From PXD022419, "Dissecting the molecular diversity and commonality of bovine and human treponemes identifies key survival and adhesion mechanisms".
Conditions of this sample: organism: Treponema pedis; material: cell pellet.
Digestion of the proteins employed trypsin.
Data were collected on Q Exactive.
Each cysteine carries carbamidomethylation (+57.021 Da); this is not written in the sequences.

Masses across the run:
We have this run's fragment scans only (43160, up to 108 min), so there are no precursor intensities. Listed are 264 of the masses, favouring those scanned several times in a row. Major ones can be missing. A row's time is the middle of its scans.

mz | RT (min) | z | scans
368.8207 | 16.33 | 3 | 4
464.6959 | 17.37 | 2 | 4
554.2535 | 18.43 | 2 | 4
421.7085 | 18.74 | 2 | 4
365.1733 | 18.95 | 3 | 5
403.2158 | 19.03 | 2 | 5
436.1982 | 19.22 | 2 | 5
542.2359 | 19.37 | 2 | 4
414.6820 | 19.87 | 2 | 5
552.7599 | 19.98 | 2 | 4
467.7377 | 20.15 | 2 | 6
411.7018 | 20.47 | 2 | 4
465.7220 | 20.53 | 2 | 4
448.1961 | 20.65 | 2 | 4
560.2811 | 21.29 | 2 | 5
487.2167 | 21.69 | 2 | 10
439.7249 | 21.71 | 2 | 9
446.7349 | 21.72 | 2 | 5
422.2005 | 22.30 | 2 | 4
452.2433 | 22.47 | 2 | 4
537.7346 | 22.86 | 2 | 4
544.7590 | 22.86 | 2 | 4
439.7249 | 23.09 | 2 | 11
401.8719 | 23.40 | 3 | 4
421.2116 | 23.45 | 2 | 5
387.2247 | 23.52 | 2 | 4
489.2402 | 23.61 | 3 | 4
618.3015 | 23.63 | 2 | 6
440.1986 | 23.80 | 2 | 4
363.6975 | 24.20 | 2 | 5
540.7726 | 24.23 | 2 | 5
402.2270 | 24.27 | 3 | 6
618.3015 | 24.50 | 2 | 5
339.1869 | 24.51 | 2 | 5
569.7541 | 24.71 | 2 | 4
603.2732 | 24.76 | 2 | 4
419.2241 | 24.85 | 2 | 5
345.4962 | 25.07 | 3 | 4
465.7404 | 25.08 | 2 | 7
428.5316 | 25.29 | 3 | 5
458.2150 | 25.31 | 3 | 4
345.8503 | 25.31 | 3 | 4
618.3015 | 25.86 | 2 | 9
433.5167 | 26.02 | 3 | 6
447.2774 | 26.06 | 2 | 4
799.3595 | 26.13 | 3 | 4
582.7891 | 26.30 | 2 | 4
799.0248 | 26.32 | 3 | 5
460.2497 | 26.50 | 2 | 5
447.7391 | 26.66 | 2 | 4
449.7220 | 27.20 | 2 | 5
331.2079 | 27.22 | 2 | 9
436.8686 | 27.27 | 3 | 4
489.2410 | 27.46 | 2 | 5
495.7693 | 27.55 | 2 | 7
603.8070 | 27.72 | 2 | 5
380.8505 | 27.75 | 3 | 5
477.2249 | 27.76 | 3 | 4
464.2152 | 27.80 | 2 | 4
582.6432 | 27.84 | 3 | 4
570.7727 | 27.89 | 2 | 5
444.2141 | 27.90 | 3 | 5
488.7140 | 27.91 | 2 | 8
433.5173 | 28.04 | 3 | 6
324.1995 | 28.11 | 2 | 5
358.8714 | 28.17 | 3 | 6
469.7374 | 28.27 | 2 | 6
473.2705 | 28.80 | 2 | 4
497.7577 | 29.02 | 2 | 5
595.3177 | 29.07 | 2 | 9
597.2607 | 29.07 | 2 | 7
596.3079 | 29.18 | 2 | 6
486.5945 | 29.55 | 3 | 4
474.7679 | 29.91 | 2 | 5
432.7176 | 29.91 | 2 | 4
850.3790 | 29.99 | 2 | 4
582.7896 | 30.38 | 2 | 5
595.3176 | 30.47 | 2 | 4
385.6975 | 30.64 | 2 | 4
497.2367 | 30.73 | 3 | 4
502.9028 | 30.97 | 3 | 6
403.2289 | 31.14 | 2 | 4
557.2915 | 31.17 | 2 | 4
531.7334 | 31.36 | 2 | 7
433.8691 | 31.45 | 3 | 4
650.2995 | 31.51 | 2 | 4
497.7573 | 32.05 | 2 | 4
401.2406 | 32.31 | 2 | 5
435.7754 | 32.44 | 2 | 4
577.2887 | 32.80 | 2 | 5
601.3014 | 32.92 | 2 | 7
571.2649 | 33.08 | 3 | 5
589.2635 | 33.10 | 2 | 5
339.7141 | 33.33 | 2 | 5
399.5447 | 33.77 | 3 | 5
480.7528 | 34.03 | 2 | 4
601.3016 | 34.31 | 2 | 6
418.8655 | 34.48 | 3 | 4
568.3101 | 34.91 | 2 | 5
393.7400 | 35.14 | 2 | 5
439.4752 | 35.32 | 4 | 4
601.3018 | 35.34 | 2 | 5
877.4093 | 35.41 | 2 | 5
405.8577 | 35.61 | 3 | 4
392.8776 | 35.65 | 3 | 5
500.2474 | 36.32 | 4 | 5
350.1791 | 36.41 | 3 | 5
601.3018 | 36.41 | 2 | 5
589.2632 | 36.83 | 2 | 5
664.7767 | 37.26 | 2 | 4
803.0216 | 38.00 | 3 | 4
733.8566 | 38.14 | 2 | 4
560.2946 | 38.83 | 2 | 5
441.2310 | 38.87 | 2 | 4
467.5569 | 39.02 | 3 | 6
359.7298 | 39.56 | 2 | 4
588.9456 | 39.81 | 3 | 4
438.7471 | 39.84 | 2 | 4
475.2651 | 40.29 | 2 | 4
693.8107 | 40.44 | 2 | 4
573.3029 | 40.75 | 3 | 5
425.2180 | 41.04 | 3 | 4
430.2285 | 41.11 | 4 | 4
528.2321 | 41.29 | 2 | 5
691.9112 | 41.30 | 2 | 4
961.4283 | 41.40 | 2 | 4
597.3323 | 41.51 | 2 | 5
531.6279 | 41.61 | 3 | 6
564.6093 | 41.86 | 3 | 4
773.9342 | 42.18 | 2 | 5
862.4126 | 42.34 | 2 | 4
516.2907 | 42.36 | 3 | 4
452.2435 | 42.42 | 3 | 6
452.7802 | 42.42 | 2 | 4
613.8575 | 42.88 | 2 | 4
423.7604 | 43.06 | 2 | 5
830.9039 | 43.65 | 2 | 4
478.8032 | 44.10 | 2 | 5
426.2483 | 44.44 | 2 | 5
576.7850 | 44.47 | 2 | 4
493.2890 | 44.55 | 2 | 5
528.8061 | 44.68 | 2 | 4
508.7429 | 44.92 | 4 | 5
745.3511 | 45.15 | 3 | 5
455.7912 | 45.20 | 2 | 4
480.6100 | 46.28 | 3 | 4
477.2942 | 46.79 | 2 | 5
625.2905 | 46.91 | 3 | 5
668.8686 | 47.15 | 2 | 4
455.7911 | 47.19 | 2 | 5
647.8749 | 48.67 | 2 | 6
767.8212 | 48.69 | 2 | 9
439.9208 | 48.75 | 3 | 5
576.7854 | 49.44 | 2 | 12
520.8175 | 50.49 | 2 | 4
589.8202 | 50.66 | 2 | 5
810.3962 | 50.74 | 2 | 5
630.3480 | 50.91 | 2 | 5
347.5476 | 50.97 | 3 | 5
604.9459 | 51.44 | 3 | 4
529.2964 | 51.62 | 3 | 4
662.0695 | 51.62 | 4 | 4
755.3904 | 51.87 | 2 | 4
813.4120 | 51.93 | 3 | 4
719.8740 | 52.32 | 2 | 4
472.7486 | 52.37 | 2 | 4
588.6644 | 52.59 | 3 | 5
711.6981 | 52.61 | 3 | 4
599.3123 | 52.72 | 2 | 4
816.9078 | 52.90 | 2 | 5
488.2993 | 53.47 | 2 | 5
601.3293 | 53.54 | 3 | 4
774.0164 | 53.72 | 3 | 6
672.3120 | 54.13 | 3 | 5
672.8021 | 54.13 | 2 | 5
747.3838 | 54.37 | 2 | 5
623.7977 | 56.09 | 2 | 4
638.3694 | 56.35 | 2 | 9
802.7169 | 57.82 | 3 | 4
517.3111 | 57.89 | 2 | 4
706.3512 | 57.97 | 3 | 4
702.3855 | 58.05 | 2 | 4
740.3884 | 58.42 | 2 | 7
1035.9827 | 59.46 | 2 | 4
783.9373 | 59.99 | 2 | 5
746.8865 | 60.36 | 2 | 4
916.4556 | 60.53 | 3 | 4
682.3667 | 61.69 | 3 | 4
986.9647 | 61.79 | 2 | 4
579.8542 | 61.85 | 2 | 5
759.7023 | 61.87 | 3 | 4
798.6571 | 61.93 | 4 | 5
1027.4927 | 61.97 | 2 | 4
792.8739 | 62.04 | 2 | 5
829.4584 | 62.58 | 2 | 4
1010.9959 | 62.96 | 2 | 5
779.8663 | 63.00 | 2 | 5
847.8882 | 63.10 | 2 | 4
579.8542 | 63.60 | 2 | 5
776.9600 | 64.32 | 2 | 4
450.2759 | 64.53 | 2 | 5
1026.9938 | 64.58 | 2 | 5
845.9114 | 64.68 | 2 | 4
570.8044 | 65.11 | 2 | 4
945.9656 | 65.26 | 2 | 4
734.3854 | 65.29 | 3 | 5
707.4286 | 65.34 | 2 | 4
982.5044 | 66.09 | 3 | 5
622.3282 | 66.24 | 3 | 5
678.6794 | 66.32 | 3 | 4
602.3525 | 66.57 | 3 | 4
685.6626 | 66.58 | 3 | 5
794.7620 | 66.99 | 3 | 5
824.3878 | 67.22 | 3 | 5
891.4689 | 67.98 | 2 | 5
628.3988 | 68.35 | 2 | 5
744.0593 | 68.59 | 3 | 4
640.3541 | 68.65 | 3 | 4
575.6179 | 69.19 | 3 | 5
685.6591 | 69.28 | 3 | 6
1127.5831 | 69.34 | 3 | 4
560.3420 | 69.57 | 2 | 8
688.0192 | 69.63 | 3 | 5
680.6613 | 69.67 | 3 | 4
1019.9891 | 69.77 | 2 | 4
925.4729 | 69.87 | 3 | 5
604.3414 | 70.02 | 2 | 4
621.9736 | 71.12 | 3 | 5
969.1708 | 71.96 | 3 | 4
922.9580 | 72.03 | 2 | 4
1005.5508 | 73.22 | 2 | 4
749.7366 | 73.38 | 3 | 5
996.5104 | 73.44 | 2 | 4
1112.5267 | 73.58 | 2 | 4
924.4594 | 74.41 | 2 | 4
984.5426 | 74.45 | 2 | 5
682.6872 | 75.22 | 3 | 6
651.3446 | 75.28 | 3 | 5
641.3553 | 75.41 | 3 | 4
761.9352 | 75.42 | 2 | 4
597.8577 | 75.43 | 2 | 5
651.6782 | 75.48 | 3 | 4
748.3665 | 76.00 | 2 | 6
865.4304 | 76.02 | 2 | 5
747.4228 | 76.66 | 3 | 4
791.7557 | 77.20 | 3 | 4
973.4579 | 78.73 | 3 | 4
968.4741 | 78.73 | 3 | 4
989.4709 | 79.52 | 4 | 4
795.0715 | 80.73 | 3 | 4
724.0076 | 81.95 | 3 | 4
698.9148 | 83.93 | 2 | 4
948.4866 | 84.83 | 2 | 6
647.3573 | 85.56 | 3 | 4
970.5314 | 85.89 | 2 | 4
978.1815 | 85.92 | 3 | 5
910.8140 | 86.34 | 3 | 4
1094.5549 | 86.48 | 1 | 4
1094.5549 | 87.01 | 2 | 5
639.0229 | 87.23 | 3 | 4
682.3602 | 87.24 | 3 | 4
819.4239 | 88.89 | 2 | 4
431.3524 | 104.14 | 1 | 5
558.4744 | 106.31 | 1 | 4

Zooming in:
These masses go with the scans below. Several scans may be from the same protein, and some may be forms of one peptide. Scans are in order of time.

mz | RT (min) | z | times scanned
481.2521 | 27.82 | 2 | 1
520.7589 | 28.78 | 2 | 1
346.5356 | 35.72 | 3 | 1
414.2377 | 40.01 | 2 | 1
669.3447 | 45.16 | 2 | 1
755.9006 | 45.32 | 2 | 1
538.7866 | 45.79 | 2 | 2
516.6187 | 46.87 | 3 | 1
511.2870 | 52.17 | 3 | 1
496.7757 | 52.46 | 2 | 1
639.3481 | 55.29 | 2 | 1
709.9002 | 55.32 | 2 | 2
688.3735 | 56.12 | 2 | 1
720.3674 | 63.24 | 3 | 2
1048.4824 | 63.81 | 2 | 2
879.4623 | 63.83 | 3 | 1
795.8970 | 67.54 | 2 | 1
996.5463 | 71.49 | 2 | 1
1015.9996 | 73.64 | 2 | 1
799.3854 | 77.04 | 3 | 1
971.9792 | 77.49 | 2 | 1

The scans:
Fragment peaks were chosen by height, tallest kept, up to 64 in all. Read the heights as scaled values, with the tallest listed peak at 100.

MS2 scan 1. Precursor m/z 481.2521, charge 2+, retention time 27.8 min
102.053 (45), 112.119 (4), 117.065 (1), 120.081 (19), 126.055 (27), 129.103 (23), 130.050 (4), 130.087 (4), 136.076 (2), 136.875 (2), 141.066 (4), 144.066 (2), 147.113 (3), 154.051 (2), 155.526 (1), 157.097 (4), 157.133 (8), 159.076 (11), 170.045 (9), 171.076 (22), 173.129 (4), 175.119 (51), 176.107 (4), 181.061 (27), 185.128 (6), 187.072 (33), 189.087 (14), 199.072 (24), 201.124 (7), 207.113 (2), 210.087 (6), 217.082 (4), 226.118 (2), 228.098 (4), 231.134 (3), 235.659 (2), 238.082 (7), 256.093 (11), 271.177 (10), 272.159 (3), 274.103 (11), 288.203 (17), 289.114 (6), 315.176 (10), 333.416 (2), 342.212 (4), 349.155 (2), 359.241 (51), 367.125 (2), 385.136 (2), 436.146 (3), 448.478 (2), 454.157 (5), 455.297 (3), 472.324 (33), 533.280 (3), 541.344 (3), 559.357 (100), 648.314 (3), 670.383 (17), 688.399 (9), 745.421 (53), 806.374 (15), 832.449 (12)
Peak assignments: y5 = 559.36, y7 = 745.42, y1 = 175.12, y3 = 359.24, a1 = 102.05, y4 = 472.32, int GE = 187.07, b2-H2O = 199.07, y2 = 288.20, y6-H2O = 670.38, a2 = 189.09, y8 = 832.45, b3-H2O = 256.09, int GE-CO = 159.08, b3 = 274.10, y2-NH3 = 271.18, y6 = 688.40, int LA-CO = 157.13, int SL = 201.12, int LA = 185.13, b2 = 217.08, int SL-CO = 173.13, y3-NH3 = 342.21, int SLA = 272.16, y5-H2O = 541.34, y4-NH3 = 455.30, b4-H2O = 385.14
Ranked matches:
1. ESGESLALR - high, 99%

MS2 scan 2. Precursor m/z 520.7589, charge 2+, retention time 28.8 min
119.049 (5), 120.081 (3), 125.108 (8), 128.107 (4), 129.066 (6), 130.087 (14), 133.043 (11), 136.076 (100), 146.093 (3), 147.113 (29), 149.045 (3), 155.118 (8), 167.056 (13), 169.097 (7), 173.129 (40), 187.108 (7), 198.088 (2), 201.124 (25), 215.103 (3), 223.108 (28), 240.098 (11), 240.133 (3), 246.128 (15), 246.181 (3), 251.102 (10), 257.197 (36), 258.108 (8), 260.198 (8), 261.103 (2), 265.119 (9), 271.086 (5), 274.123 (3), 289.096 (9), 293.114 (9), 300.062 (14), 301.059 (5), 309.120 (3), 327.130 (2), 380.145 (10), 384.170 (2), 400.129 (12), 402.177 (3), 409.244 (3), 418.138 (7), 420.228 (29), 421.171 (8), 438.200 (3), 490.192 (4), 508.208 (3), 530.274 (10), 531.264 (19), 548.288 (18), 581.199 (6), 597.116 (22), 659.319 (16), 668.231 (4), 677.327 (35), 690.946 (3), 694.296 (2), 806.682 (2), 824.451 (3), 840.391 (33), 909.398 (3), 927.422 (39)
Peak assignments: immonium Y = 136.08, a2 = 173.13, y7 = 927.42, y5 = 677.33, y6 = 840.39, y3 = 420.23, y1 = 147.11, int SY-CO = 223.11, b2 = 201.12, y4-NH3 = 531.26, y4 = 548.29, y5-H2O = 659.32, int CI-CO = 246.13, y1-NH3 = 130.09, int EQC-H2O = 400.13, int EQ-H2O = 240.10, immonium C(cam) = 133.04, int SY = 251.10, int SYE = 380.15, y4-H2O = 530.27, int YE-CO = 265.12, int QC = 289.10, int YE = 293.11, y2 = 260.20, int YEQ = 421.17, int EQ = 258.11, int EQC = 418.14, int YEQC = 581.20, int CI = 274.12, int SYEQ = 508.21, int QC-CO = 261.10
Ranked matches:
1. LSYEQCIK - high, 99%

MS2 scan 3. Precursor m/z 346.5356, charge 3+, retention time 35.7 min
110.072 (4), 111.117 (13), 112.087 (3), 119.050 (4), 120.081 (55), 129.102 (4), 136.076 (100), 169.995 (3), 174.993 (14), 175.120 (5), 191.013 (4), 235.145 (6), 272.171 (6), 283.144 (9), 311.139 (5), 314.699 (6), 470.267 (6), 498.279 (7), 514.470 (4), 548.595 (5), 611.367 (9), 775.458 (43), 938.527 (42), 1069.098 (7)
Peak assignments: immonium Y = 136.08, immonium F = 120.08, y6 = 775.46, y7 = 938.53, int YF-CO = 283.14, y5-NH3 = 611.37, y4-NH3 = 498.28, y5^2 = 314.70, a2 = 235.15, y2 = 272.17, y1 = 175.12, int YF = 311.14, immonium R-NH3 = 112.09
Ranked matches:
1. VYFLSRPR - high, 99%

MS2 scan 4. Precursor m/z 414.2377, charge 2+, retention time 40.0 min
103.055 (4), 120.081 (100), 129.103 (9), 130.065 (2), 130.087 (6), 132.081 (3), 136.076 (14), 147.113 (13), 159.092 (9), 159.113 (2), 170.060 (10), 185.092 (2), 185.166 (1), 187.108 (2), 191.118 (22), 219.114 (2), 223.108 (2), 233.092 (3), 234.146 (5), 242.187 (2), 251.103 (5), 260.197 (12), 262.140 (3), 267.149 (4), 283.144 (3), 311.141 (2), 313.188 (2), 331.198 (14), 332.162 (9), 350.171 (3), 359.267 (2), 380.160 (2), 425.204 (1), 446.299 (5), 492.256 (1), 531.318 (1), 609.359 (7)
Peak assignments: immonium F = 120.08, a2 = 191.12, immonium Y = 136.08, y1 = 147.11, y2 = 260.20, y1-H2O = 129.10, int YSV-H2O = 332.16, y5 = 609.36, y1-NH3 = 130.09, y4 = 446.30, int YS = 251.10, int YS-H2O = 233.09, int FY-CO = 283.14, int YSV = 350.17, y3 = 359.27, int SV = 187.11, b2 = 219.11, int FY = 311.14, int YS-CO = 223.11, int SV-CO = 159.11, y2-H2O = 242.19
Ranked matches:
1. AFYSVIK - low, 50%
2. AFYSVLK - low, 50%

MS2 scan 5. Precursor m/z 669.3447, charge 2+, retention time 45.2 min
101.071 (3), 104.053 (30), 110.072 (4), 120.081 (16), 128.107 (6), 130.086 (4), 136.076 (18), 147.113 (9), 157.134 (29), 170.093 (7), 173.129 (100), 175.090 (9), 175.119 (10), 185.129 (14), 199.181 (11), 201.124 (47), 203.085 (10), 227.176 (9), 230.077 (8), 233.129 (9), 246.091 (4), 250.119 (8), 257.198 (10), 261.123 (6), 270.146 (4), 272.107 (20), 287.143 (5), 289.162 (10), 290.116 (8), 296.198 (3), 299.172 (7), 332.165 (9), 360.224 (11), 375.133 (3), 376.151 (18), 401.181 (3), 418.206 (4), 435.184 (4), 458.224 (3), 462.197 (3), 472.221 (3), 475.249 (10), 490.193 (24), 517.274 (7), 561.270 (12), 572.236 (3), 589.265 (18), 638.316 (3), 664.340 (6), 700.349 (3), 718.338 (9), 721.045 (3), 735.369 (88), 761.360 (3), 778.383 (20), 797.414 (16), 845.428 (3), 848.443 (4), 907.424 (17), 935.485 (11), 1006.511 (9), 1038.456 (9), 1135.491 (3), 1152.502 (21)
Peak assignments: a2 = 173.13, y6 = 735.37, b2 = 201.12, immonium M = 104.05, int PYDN = 490.19, int MAS-H2O = 272.11, int PYD = 376.15, int PYDNV = 589.27, immonium Y = 136.08, y8 = 935.49, y3 = 360.22, int MA = 203.09, y4 = 475.25, int PY-CO = 233.13, b3 = 332.17, y6-NH3 = 718.34, int MA-CO = 175.09, y1 = 147.11, int DN = 230.08, int MAS = 290.12, int PY = 261.12, y1-NH3 = 130.09, b5-H2O = 472.22, y5 = 638.32, y4-NH3 = 458.22, b8-H2O = 845.43
Ranked matches:
1. SIMASIPYDNVK - high, 99%
Likely co-fragmented peptide: AINMENFVENR (2+, m/z 668.82): y1 = 175.12, b2 = 185.13, y2 = 289.16, b3 = 299.17, y3 = 418.21, y4 = 517.27, y5 = 664.34, y6 = 778.38, y7 = 907.42

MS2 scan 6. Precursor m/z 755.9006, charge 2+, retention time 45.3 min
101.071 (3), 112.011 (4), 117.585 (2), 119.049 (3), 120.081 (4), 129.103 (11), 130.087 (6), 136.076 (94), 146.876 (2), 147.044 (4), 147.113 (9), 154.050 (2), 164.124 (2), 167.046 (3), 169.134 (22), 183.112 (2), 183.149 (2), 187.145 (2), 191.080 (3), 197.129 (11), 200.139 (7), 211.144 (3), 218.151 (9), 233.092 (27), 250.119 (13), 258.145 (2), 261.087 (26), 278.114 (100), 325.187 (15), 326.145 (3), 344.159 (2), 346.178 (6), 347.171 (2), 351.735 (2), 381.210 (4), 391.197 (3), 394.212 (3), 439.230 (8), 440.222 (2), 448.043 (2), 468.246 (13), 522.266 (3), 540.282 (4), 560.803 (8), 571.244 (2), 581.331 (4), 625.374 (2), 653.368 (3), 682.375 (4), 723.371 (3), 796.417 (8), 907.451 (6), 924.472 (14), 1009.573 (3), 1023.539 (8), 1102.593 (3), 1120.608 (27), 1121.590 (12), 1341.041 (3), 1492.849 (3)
Peak assignments: b2 = 278.11, immonium Y = 136.08, y10 = 1120.61, b2-NH3 = 261.09, int PV-CO = 169.13, int NLP = 325.19, y8 = 924.47, a2 = 250.12, y4 = 468.25, int PV = 197.13, y1-H2O = 129.10, y2 = 218.15, y1 = 147.11, y10^2 = 560.80, y9 = 1023.54, y7 = 796.42, int PVQN = 439.23, y2-H2O = 200.14, y8-NH3 = 907.45, y1-NH3 = 130.09, y5 = 581.33, y6 = 682.38, y3 = 381.21, int LP = 211.14, immonium Q = 101.07, b3 = 391.20, y10-H2O = 1102.59, int QNT-H2O = 326.15, int LP-CO = 183.15, int QNT = 344.16
Ranked matches:
1. YNLPVQNTLSYAK - high, 99%

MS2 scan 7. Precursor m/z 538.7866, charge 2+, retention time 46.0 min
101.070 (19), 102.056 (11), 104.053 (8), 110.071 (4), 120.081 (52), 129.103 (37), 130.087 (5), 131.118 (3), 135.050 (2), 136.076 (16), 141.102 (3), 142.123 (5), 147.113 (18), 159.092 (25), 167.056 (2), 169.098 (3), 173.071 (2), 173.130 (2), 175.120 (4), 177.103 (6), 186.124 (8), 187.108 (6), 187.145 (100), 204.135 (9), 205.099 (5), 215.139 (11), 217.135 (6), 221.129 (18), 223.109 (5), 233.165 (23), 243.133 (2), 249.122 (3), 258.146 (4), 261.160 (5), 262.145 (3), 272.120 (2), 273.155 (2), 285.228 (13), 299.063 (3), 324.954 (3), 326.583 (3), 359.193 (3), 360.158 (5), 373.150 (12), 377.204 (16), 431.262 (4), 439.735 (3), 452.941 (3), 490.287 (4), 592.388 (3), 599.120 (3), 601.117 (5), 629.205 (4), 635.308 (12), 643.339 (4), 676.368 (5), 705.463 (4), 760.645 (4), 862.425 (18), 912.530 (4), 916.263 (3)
Peak assignments: a2 = 187.15, y1-H2O = 129.10, immonium W = 159.09, y7 = 862.43, y1 = 147.11, y3 = 377.20, int GEW = 373.15, immonium E = 102.06, b2 = 215.14, y5 = 676.37, y1-NH3 = 130.09, y2-H2O = 258.15, y4 = 490.29, y3-H2O = 359.19
Ranked matches:
1. TIGEWLTEK - high, 99%

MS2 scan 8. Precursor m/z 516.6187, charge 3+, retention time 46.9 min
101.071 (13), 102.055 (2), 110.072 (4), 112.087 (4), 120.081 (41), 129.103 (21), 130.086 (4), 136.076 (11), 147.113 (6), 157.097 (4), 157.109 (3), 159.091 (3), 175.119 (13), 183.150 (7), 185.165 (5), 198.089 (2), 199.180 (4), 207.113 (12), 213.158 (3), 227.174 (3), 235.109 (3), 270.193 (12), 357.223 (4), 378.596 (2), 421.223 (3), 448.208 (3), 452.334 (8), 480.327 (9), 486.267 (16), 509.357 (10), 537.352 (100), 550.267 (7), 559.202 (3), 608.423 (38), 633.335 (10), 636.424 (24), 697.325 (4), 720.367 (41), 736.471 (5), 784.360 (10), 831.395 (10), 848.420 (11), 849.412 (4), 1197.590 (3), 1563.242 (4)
Peak assignments: b5 = 537.35, immonium F = 120.08, y6-CH4SO = 720.37, a6 = 608.42, b6 = 636.42, int GV-CO = 129.10, y4-CH4SO = 486.27, y1 = 175.12, immonium Q = 101.07, b2 = 270.19, int SF-CO = 207.11, a5 = 509.36, y5-CH4SO = 633.34, y6 = 784.36, b4 = 480.33, a4 = 452.33, y4 = 550.27, y3-CH4SO = 357.22, immonium R-NH3 = 112.09, int GV = 157.10, y3 = 421.22, y1-H2O = 157.11, int SF = 235.11, y7-NH3^2 = 448.21, immonium E = 102.06
Ranked matches:
1. RLPIGVQSFEVM[Oxidation]R - high, 99%

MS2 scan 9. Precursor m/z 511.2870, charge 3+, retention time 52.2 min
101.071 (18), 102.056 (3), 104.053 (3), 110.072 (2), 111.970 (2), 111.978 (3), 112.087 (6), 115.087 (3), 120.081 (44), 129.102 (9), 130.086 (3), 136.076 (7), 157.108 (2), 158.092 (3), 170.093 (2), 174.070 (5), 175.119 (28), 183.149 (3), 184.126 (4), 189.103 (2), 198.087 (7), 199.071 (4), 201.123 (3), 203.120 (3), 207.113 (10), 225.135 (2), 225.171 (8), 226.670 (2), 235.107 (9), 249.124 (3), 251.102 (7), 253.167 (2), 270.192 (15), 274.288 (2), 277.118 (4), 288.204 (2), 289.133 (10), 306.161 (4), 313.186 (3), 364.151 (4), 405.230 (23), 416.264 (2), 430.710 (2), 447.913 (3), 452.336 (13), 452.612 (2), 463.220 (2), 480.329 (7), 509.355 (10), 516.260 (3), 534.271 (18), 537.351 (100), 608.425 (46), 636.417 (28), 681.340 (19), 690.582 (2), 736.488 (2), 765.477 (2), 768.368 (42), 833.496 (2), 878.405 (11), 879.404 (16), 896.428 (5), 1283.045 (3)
Against scan 8, this peptide measures about 16.00 Da lighter. The peaks in common include scan 8's b2, b4, b5, b6 and y1. Moved by the same mass: scan 8's y3 to 405.23, y4 to 534.27, y6 to 768.37.
Peak assignments: b5 = 537.35, a6 = 608.43, immonium F = 120.08, y6 = 768.37, b6 = 636.42, y1 = 175.12, y3 = 405.23, y5 = 681.34, immonium Q = 101.07, y4 = 534.27, y7-NH3 = 879.40, b2 = 270.19, a4 = 452.34, int SF-CO = 207.11, a5 = 509.36, y2-NH3 = 289.13, int SF = 235.11, b4 = 480.33, immonium R-NH3 = 112.09, y7 = 896.43, y2 = 306.16, int SFE = 364.15, b3^2 = 184.13, int FE = 277.12, int FE-CO = 249.12, immonium M = 104.05, y4-H2O = 516.26, immonium E = 102.06, y1-NH3 = 158.09, y3^2 = 203.12, b8-H2O = 833.50, int SFEV = 463.22, b2-NH3 = 253.17, y1-H2O = 157.11
Ranked matches:
1. RLPIGVQSFEVMR - high, 99%

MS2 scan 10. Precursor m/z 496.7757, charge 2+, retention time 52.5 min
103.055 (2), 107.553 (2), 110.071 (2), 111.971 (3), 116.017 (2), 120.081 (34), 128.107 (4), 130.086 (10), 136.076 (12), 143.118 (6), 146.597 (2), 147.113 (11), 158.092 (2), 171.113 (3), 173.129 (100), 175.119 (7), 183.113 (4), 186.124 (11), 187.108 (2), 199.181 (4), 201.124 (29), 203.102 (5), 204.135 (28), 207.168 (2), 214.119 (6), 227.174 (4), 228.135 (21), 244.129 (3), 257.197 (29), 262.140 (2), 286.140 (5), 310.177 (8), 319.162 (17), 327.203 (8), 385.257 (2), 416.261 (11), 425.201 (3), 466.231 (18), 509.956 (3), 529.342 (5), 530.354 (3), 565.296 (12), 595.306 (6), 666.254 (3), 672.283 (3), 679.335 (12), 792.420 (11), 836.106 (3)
Peak assignments: a2 = 173.13, immonium F = 120.08, b2 = 201.12, y2 = 204.14, int LN = 228.14, y4 = 466.23, y3 = 319.16, y5 = 565.30, y1 = 147.11, y2-H2O = 186.12, y7 = 792.42, y1-NH3 = 130.09, int LNV = 327.20, int NV = 214.12, b2-H2O = 183.11, int LL-CO = 199.18, int LL = 227.17, y2-NH3 = 187.11
Ranked matches:
1. SLLNVFDGK - high, 99%

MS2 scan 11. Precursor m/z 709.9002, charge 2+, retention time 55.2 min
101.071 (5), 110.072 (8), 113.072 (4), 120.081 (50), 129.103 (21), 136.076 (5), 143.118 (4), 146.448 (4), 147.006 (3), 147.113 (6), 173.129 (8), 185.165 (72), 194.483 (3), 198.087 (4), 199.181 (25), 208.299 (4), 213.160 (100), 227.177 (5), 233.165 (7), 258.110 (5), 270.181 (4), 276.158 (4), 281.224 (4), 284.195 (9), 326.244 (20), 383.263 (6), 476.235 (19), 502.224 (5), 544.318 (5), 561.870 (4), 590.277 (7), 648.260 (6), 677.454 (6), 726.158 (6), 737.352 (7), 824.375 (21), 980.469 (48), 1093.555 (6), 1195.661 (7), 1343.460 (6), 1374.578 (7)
Peak assignments: b2 = 213.16, a2 = 185.17, immonium F = 120.08, y9 = 980.47, int LI-CO = 199.18, y1-H2O = 129.10, y7 = 824.38, b3 = 326.24, y4 = 476.24, int LIG = 284.20, y5 = 590.28, y6 = 737.35, y10 = 1093.56, int VLIG = 383.26, y1 = 147.11, int LI = 227.18, int IGV = 270.18, y2 = 276.16
Ranked matches:
1. IVLIGVSFNAEEK - high, 99%

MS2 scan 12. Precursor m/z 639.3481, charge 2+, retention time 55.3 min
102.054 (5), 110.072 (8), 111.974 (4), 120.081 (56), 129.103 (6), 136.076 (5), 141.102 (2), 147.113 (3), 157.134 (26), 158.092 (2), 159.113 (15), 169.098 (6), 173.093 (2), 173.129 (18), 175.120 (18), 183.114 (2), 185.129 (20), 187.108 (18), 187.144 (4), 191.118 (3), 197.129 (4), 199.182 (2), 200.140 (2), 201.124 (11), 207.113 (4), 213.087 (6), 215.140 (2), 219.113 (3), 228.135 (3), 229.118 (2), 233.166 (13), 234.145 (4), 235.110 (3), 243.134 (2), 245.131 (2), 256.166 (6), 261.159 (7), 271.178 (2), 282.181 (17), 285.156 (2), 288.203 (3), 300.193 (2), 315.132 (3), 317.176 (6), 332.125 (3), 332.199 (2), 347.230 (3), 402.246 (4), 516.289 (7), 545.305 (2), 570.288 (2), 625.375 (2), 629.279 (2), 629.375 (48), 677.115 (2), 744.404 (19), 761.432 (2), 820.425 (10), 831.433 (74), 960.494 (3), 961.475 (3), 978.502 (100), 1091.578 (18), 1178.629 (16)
Peak assignments: y8 = 978.50, y7 = 831.43, immonium F = 120.08, y5 = 629.38, y6 = 744.40, y1 = 175.12, y9 = 1091.58, int SI-CO = 173.13, b2 = 187.11, b3-H2O = 282.18, y10 = 1178.63, a2 = 159.11, int IF-CO = 233.17, int SI = 201.12, int IF = 261.16, y4 = 516.29, b2-H2O = 169.10, int FS-CO = 207.11, y3 = 402.25, int FS = 235.11, int LN = 228.14, y8-H2O = 960.49, y2 = 288.20, y8-NH3 = 961.48, y2-NH3 = 271.18, b3 = 300.19, int DL = 229.12, y1-NH3 = 158.09, int LN-CO = 200.14, int SI-H2O = 183.11
Ranked matches:
1. VSIFSDLNNLR - high, 99%

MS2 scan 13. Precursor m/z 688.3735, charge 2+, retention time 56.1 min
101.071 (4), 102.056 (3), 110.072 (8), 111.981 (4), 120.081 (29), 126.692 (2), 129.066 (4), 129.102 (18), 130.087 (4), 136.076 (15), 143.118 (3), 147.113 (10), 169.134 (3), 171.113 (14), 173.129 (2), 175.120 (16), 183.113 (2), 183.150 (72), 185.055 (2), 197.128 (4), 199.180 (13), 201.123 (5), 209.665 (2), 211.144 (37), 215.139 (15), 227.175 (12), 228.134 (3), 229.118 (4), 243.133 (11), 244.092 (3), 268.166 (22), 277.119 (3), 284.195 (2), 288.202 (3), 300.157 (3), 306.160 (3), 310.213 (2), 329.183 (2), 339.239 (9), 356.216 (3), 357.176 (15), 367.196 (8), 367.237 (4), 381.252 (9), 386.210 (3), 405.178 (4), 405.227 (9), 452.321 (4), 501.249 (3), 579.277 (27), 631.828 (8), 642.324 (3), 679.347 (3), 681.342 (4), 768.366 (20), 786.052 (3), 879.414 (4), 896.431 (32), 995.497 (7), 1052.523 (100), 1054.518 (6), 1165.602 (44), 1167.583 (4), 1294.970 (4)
Compared with scan 9, the neutral mass is about 156.11 Da lighter. The peaks in common include that scan's y1, y2, y3, y5, y6 and y7. Moved by the same mass: scan 9's b5 to 381.25 (b4 here).
Peak assignments: y9 = 1052.52, a2 = 183.15, y10 = 1165.60, b2 = 211.14, y7 = 896.43, immonium F = 120.08, int PIG = 268.17, y6 = 768.37, y1 = 175.12, int IG = 171.11, y3 = 405.23, b4 = 381.25, y11^2 = 631.83, y8 = 995.50, int EV-CO = 201.12, y5 = 681.34, int EV = 229.12, immonium Q = 101.07, y7-NH3 = 879.41, int PIGV = 367.24, int IG-CO = 143.12, immonium E = 102.06, int VQ = 228.13, y2 = 306.16, int FE = 277.12
Ranked matches:
1. LPIGVQSFEVMR - high, 99%

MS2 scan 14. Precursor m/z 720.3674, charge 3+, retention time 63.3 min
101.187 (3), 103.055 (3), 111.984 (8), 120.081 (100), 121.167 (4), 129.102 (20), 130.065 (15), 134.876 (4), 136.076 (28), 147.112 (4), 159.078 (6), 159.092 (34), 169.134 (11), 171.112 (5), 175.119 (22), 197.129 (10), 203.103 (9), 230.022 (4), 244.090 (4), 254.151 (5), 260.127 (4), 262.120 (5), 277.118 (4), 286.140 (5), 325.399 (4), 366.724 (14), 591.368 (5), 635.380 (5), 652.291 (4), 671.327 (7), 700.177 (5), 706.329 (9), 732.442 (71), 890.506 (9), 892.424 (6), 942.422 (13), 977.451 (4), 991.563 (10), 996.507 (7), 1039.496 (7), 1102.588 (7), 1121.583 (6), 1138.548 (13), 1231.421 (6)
Peak assignments: immonium F = 120.08, y6 = 732.44, immonium W = 159.09, immonium Y = 136.08, y1 = 175.12, y6^2 = 366.72, y9 = 991.56, b6 = 706.33, y8 = 890.51, b8 = 1039.50, y10-H2O = 1102.59, b7 = 892.42, int TG = 159.08, y5 = 635.38, int LG = 171.11, int LGD = 286.14, int FE = 277.12, int TGT = 260.13
Ranked matches:
1. KELGDYWFETGTPTFLVR - fairly high, 90%

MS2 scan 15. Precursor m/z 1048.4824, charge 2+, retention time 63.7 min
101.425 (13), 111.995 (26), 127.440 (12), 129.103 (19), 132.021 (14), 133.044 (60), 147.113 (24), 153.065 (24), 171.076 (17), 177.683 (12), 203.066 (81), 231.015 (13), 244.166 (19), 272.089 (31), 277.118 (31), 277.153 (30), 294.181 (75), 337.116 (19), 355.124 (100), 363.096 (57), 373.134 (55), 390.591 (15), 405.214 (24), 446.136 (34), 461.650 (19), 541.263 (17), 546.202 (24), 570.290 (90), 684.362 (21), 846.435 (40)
Peak assignments: y4 = 570.29, b2 = 203.07, y2 = 294.18, immonium C(cam) = 133.04, b3 = 363.10, y6 = 846.44, b4-H2O = 446.14, int FE = 277.12, y2-NH3 = 277.15, y3-H2O = 405.21, y1 = 147.11, y1-H2O = 129.10
Ranked matches:
1. SDCTVETENTIYIFEFK - fairly high, 90%

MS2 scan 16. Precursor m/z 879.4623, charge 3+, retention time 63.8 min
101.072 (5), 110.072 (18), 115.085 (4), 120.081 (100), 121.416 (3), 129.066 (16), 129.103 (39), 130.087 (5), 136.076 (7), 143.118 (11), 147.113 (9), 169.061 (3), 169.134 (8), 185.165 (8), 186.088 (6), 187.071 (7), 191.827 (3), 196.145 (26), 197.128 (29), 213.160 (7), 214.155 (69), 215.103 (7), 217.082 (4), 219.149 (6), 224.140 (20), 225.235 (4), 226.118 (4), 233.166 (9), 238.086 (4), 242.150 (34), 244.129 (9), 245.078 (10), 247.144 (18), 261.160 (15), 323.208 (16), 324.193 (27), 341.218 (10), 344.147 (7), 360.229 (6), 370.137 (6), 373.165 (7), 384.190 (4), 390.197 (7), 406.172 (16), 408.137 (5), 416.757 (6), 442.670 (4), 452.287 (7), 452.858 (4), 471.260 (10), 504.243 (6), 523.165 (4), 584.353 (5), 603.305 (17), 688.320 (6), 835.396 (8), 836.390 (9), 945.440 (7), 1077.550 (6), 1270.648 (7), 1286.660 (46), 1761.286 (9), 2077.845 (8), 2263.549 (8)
Peak assignments: immonium F = 120.08, a2 = 214.16, y11 = 1286.66, y1-H2O = 129.10, b2 = 242.15, b3-NH3 = 324.19, b2-H2O = 224.14, int VF = 247.14, y5 = 603.31, b3-H2O = 323.21, int FL = 261.16, b4-NH3 = 471.26, b3 = 341.22, int DE = 245.08, y1 = 147.11, int DK = 244.13, int FL-CO = 233.17, int IV-CO = 185.17, y7 = 835.40, y8-H2O = 945.44, int VDE = 344.15, int IV = 213.16, y3 = 390.20, immonium Y = 136.08, int VD = 215.10, int PLLQ = 452.29, int VF-CO = 219.15, int IVF = 360.23, int YDKP = 504.24, y1-NH3 = 130.09, int DEY = 408.14, a1 = 101.07, int DEYD = 523.17, int DE-CO = 217.08
Ranked matches:
1. QIVFLVDEYDKPLLQTMNVNEK - fairly high, 85%

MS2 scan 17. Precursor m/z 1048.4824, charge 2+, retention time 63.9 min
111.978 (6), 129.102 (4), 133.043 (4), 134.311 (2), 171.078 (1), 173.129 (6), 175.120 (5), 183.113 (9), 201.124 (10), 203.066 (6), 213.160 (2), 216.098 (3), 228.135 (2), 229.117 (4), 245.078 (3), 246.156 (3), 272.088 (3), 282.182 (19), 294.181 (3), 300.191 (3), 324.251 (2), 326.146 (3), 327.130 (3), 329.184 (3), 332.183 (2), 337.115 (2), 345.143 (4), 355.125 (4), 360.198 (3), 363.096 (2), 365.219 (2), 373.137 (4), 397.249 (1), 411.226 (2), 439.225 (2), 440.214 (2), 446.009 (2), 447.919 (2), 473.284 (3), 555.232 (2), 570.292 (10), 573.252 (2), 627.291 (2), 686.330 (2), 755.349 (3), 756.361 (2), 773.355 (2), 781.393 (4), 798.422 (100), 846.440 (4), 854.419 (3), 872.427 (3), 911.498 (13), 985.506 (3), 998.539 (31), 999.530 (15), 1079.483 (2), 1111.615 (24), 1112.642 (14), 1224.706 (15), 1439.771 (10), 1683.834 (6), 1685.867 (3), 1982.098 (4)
Same precursor as scan 15 and at about the same time. Recurring here: that scan's b2, b3, y2, y4 and y6.
Peak assignments: y4 = 570.29, b2 = 203.07, y6 = 846.44, y1-H2O = 129.10, immonium C(cam) = 133.04, y2 = 294.18, b3 = 363.10
Ranked matches:
1. SDCTVETENTIYIFEFK - fairly high, 90%
Likely co-fragmented peptide: VTVLDESQLLSIPNNLNAR (2+, m/z 1048.57): y1 = 175.12, b2 = 201.12, y2 = 246.16, b3 = 300.19, y3 = 360.20, y4 = 473.28, y7 = 798.42, y9 = 998.54, y10 = 1111.62, y11 = 1224.71

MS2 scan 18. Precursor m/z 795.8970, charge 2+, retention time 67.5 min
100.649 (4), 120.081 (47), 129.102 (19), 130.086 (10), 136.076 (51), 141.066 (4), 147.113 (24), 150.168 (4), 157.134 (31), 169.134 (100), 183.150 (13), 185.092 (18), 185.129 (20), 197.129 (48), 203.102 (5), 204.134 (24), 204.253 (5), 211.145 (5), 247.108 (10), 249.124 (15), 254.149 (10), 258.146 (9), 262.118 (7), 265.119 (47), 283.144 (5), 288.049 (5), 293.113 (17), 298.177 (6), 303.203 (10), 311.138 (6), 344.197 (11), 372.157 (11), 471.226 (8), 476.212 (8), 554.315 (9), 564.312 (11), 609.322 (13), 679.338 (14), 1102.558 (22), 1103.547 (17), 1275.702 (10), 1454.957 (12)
Peak assignments: int PV-CO = 169.13, immonium Y = 136.08, int PV = 197.13, immonium F = 120.08, a2 = 265.12, y1 = 147.11, y2 = 204.13, y9 = 1102.56, y1-H2O = 129.10, b2 = 293.11, y6 = 679.34, y5 = 564.31, b3-H2O = 372.16, int PVF = 344.20, y1-NH3 = 130.09, y3 = 303.20, b4-H2O = 471.23, int DFNV = 476.21, int FN = 262.12, int FY = 311.14, int FY-CO = 283.14
Ranked matches:
1. EYPVFYLDFNVGK - high, 99%

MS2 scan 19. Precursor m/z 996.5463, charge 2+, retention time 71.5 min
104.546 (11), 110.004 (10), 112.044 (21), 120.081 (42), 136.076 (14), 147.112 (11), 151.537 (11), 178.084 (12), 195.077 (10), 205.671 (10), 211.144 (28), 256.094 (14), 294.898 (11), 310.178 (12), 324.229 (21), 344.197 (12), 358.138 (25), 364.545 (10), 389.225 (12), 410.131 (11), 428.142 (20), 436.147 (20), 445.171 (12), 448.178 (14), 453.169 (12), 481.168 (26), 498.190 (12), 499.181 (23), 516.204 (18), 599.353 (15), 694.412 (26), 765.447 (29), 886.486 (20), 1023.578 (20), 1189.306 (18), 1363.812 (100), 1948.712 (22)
Peak assignments: y12 = 1363.81, immonium F = 120.08, y7 = 765.45, int IP = 211.14, y6 = 694.41, b4 = 358.14, b6-NH3 = 499.18, int IPI = 324.23, b5-NH3 = 428.14, b6 = 516.20, int PILFQ = 599.35, immonium Y = 136.08, b6-H2O = 498.19, b5 = 445.17, y1 = 147.11
Ranked matches:
1. AGNDSAIPILFQAGYLTIK - fairly high, 90%

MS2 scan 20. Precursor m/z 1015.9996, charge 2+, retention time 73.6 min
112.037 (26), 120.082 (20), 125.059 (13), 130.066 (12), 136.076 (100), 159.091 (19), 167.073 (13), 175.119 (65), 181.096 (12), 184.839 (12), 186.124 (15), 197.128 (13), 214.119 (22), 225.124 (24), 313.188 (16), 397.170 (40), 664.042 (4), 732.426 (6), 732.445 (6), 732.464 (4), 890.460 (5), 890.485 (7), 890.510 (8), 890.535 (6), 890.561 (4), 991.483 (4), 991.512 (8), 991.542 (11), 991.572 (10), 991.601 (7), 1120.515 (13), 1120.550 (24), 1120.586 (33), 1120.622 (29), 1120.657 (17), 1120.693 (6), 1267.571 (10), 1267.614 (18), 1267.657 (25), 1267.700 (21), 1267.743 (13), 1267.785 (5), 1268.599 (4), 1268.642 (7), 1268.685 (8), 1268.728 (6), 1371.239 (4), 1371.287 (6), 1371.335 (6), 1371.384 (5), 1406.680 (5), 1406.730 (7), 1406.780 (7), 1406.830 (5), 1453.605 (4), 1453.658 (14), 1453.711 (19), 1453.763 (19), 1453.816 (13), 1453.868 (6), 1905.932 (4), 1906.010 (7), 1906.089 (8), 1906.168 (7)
Relative to scan 14, this peptide measures about 128.10 Da lighter. Shared peaks include that scan's y1, y6, y8 and y9.
Peak assignments: immonium Y = 136.08, y1 = 175.12, b4-H2O = 397.17, y10 = 1120.59, y11 = 1267.66, b2-H2O = 225.12, immonium F = 120.08, y12 = 1453.76, immonium W = 159.09, y9 = 991.57, y8 = 890.51, y6 = 732.45
Ranked matches:
1. ELGDYWFETGTPTFLVR - fairly high, 90%

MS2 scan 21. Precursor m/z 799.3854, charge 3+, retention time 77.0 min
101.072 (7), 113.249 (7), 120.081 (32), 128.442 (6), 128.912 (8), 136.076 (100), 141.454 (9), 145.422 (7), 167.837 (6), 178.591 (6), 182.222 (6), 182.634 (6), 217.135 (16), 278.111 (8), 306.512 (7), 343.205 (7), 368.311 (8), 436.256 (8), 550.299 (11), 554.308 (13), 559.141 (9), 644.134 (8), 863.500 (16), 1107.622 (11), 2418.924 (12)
Peak assignments: immonium Y = 136.08, immonium F = 120.08, y8 = 863.50, y10 = 1107.62, y5 = 550.30, y4 = 436.26, immonium Q = 101.07
Ranked matches:
1. FYQNCEAVYNPFSLINAFAK - low, 60%

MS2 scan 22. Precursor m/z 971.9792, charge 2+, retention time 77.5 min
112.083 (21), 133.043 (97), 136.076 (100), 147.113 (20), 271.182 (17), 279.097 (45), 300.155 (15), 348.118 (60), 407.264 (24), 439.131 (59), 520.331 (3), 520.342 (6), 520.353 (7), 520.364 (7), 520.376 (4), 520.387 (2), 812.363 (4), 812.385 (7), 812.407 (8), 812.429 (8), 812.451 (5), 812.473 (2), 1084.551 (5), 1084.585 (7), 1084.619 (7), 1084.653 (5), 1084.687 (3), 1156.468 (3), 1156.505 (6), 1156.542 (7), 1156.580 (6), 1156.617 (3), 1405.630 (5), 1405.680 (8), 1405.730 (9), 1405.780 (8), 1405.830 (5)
Peak assignments: immonium Y = 136.08, immonium C(cam) = 133.04, b3 = 439.13, b2 = 279.10, y3 = 407.26, y1 = 147.11, int VEA = 300.16, y12 = 1405.78, y4 = 520.35
Ranked matches:
1. YDCVEALTENLDLFLK - fairly high, 90%

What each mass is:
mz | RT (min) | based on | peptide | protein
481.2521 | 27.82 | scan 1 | ESGESLALR | ATPase AAA (S5ZR93)
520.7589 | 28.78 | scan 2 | LSYEQCIK | ATPase AAA (S5ZR93)
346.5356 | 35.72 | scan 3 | VYFLSRPR | ATPase AAA (S5ZR93)
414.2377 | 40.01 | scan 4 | AFYSVIK (I or L uncertain) | ATPase AAA (S5ZR93)
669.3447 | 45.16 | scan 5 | SIMASIPYDNVK | ATPase AAA (S5ZR93)
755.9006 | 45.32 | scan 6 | YNLPVQNTLSYAK | ATPase AAA (S5ZR93)
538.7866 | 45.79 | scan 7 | TIGEWLTEK | a variant or close relative of ATPase AAA (S5ZR93)
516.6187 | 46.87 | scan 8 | RLPIGVQSFEVM[Oxidation]R | ATPase AAA (S5ZR93)
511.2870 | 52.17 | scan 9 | RLPIGVQSFEVMR | ATPase AAA (S5ZR93)
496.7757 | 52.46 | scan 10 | SLLNVFDGK | a variant or close relative of ATPase AAA (S5ZR93)
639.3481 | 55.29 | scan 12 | VSIFSDLNNLR | ATPase AAA (S5ZR93)
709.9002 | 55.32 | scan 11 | IVLIGVSFNAEEK | ATPase AAA (S5ZR93)
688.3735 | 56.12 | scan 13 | LPIGVQSFEVMR | ATPase AAA (S5ZR93)
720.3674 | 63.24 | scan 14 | KELGDYWFETGTPTFLVR | ATPase AAA (S5ZR93)
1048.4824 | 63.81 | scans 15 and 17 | SDCTVETENTIYIFEFK | a variant or close relative of ATPase AAA (S5ZR93)
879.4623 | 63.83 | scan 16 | QIVFLVDEYDKPLLQTMNVNEK | ATPase AAA (S5ZR93)
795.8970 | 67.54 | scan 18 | EYPVFYLDFNVGK | ATPase AAA (S5ZR93)
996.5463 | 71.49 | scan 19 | AGNDSAIPILFQAGYLTIK | a variant or close relative of ATPase AAA (S5ZR93)
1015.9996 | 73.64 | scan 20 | ELGDYWFETGTPTFLVR | ATPase AAA (S5ZR93)
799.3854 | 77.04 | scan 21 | FYQNCEAVYNPFSLINAFAK (uncertain) | ATPase AAA (S5ZR93), if the peptide is right
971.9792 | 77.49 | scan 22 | YDCVEALTENLDLFLK | ATPase AAA (S5ZR93)

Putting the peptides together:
- Scans 1, 2, 3, 4, 5, 6, 7, 8, 9, 10, 11, 12, 13, 14, 15, 16, 17, 18, 19, 20 and 22: 19 peptides of ATPase AAA (TPE_2730, S5ZR93, Treponema pedis) or of its close relatives. Scan 21 may belong here too.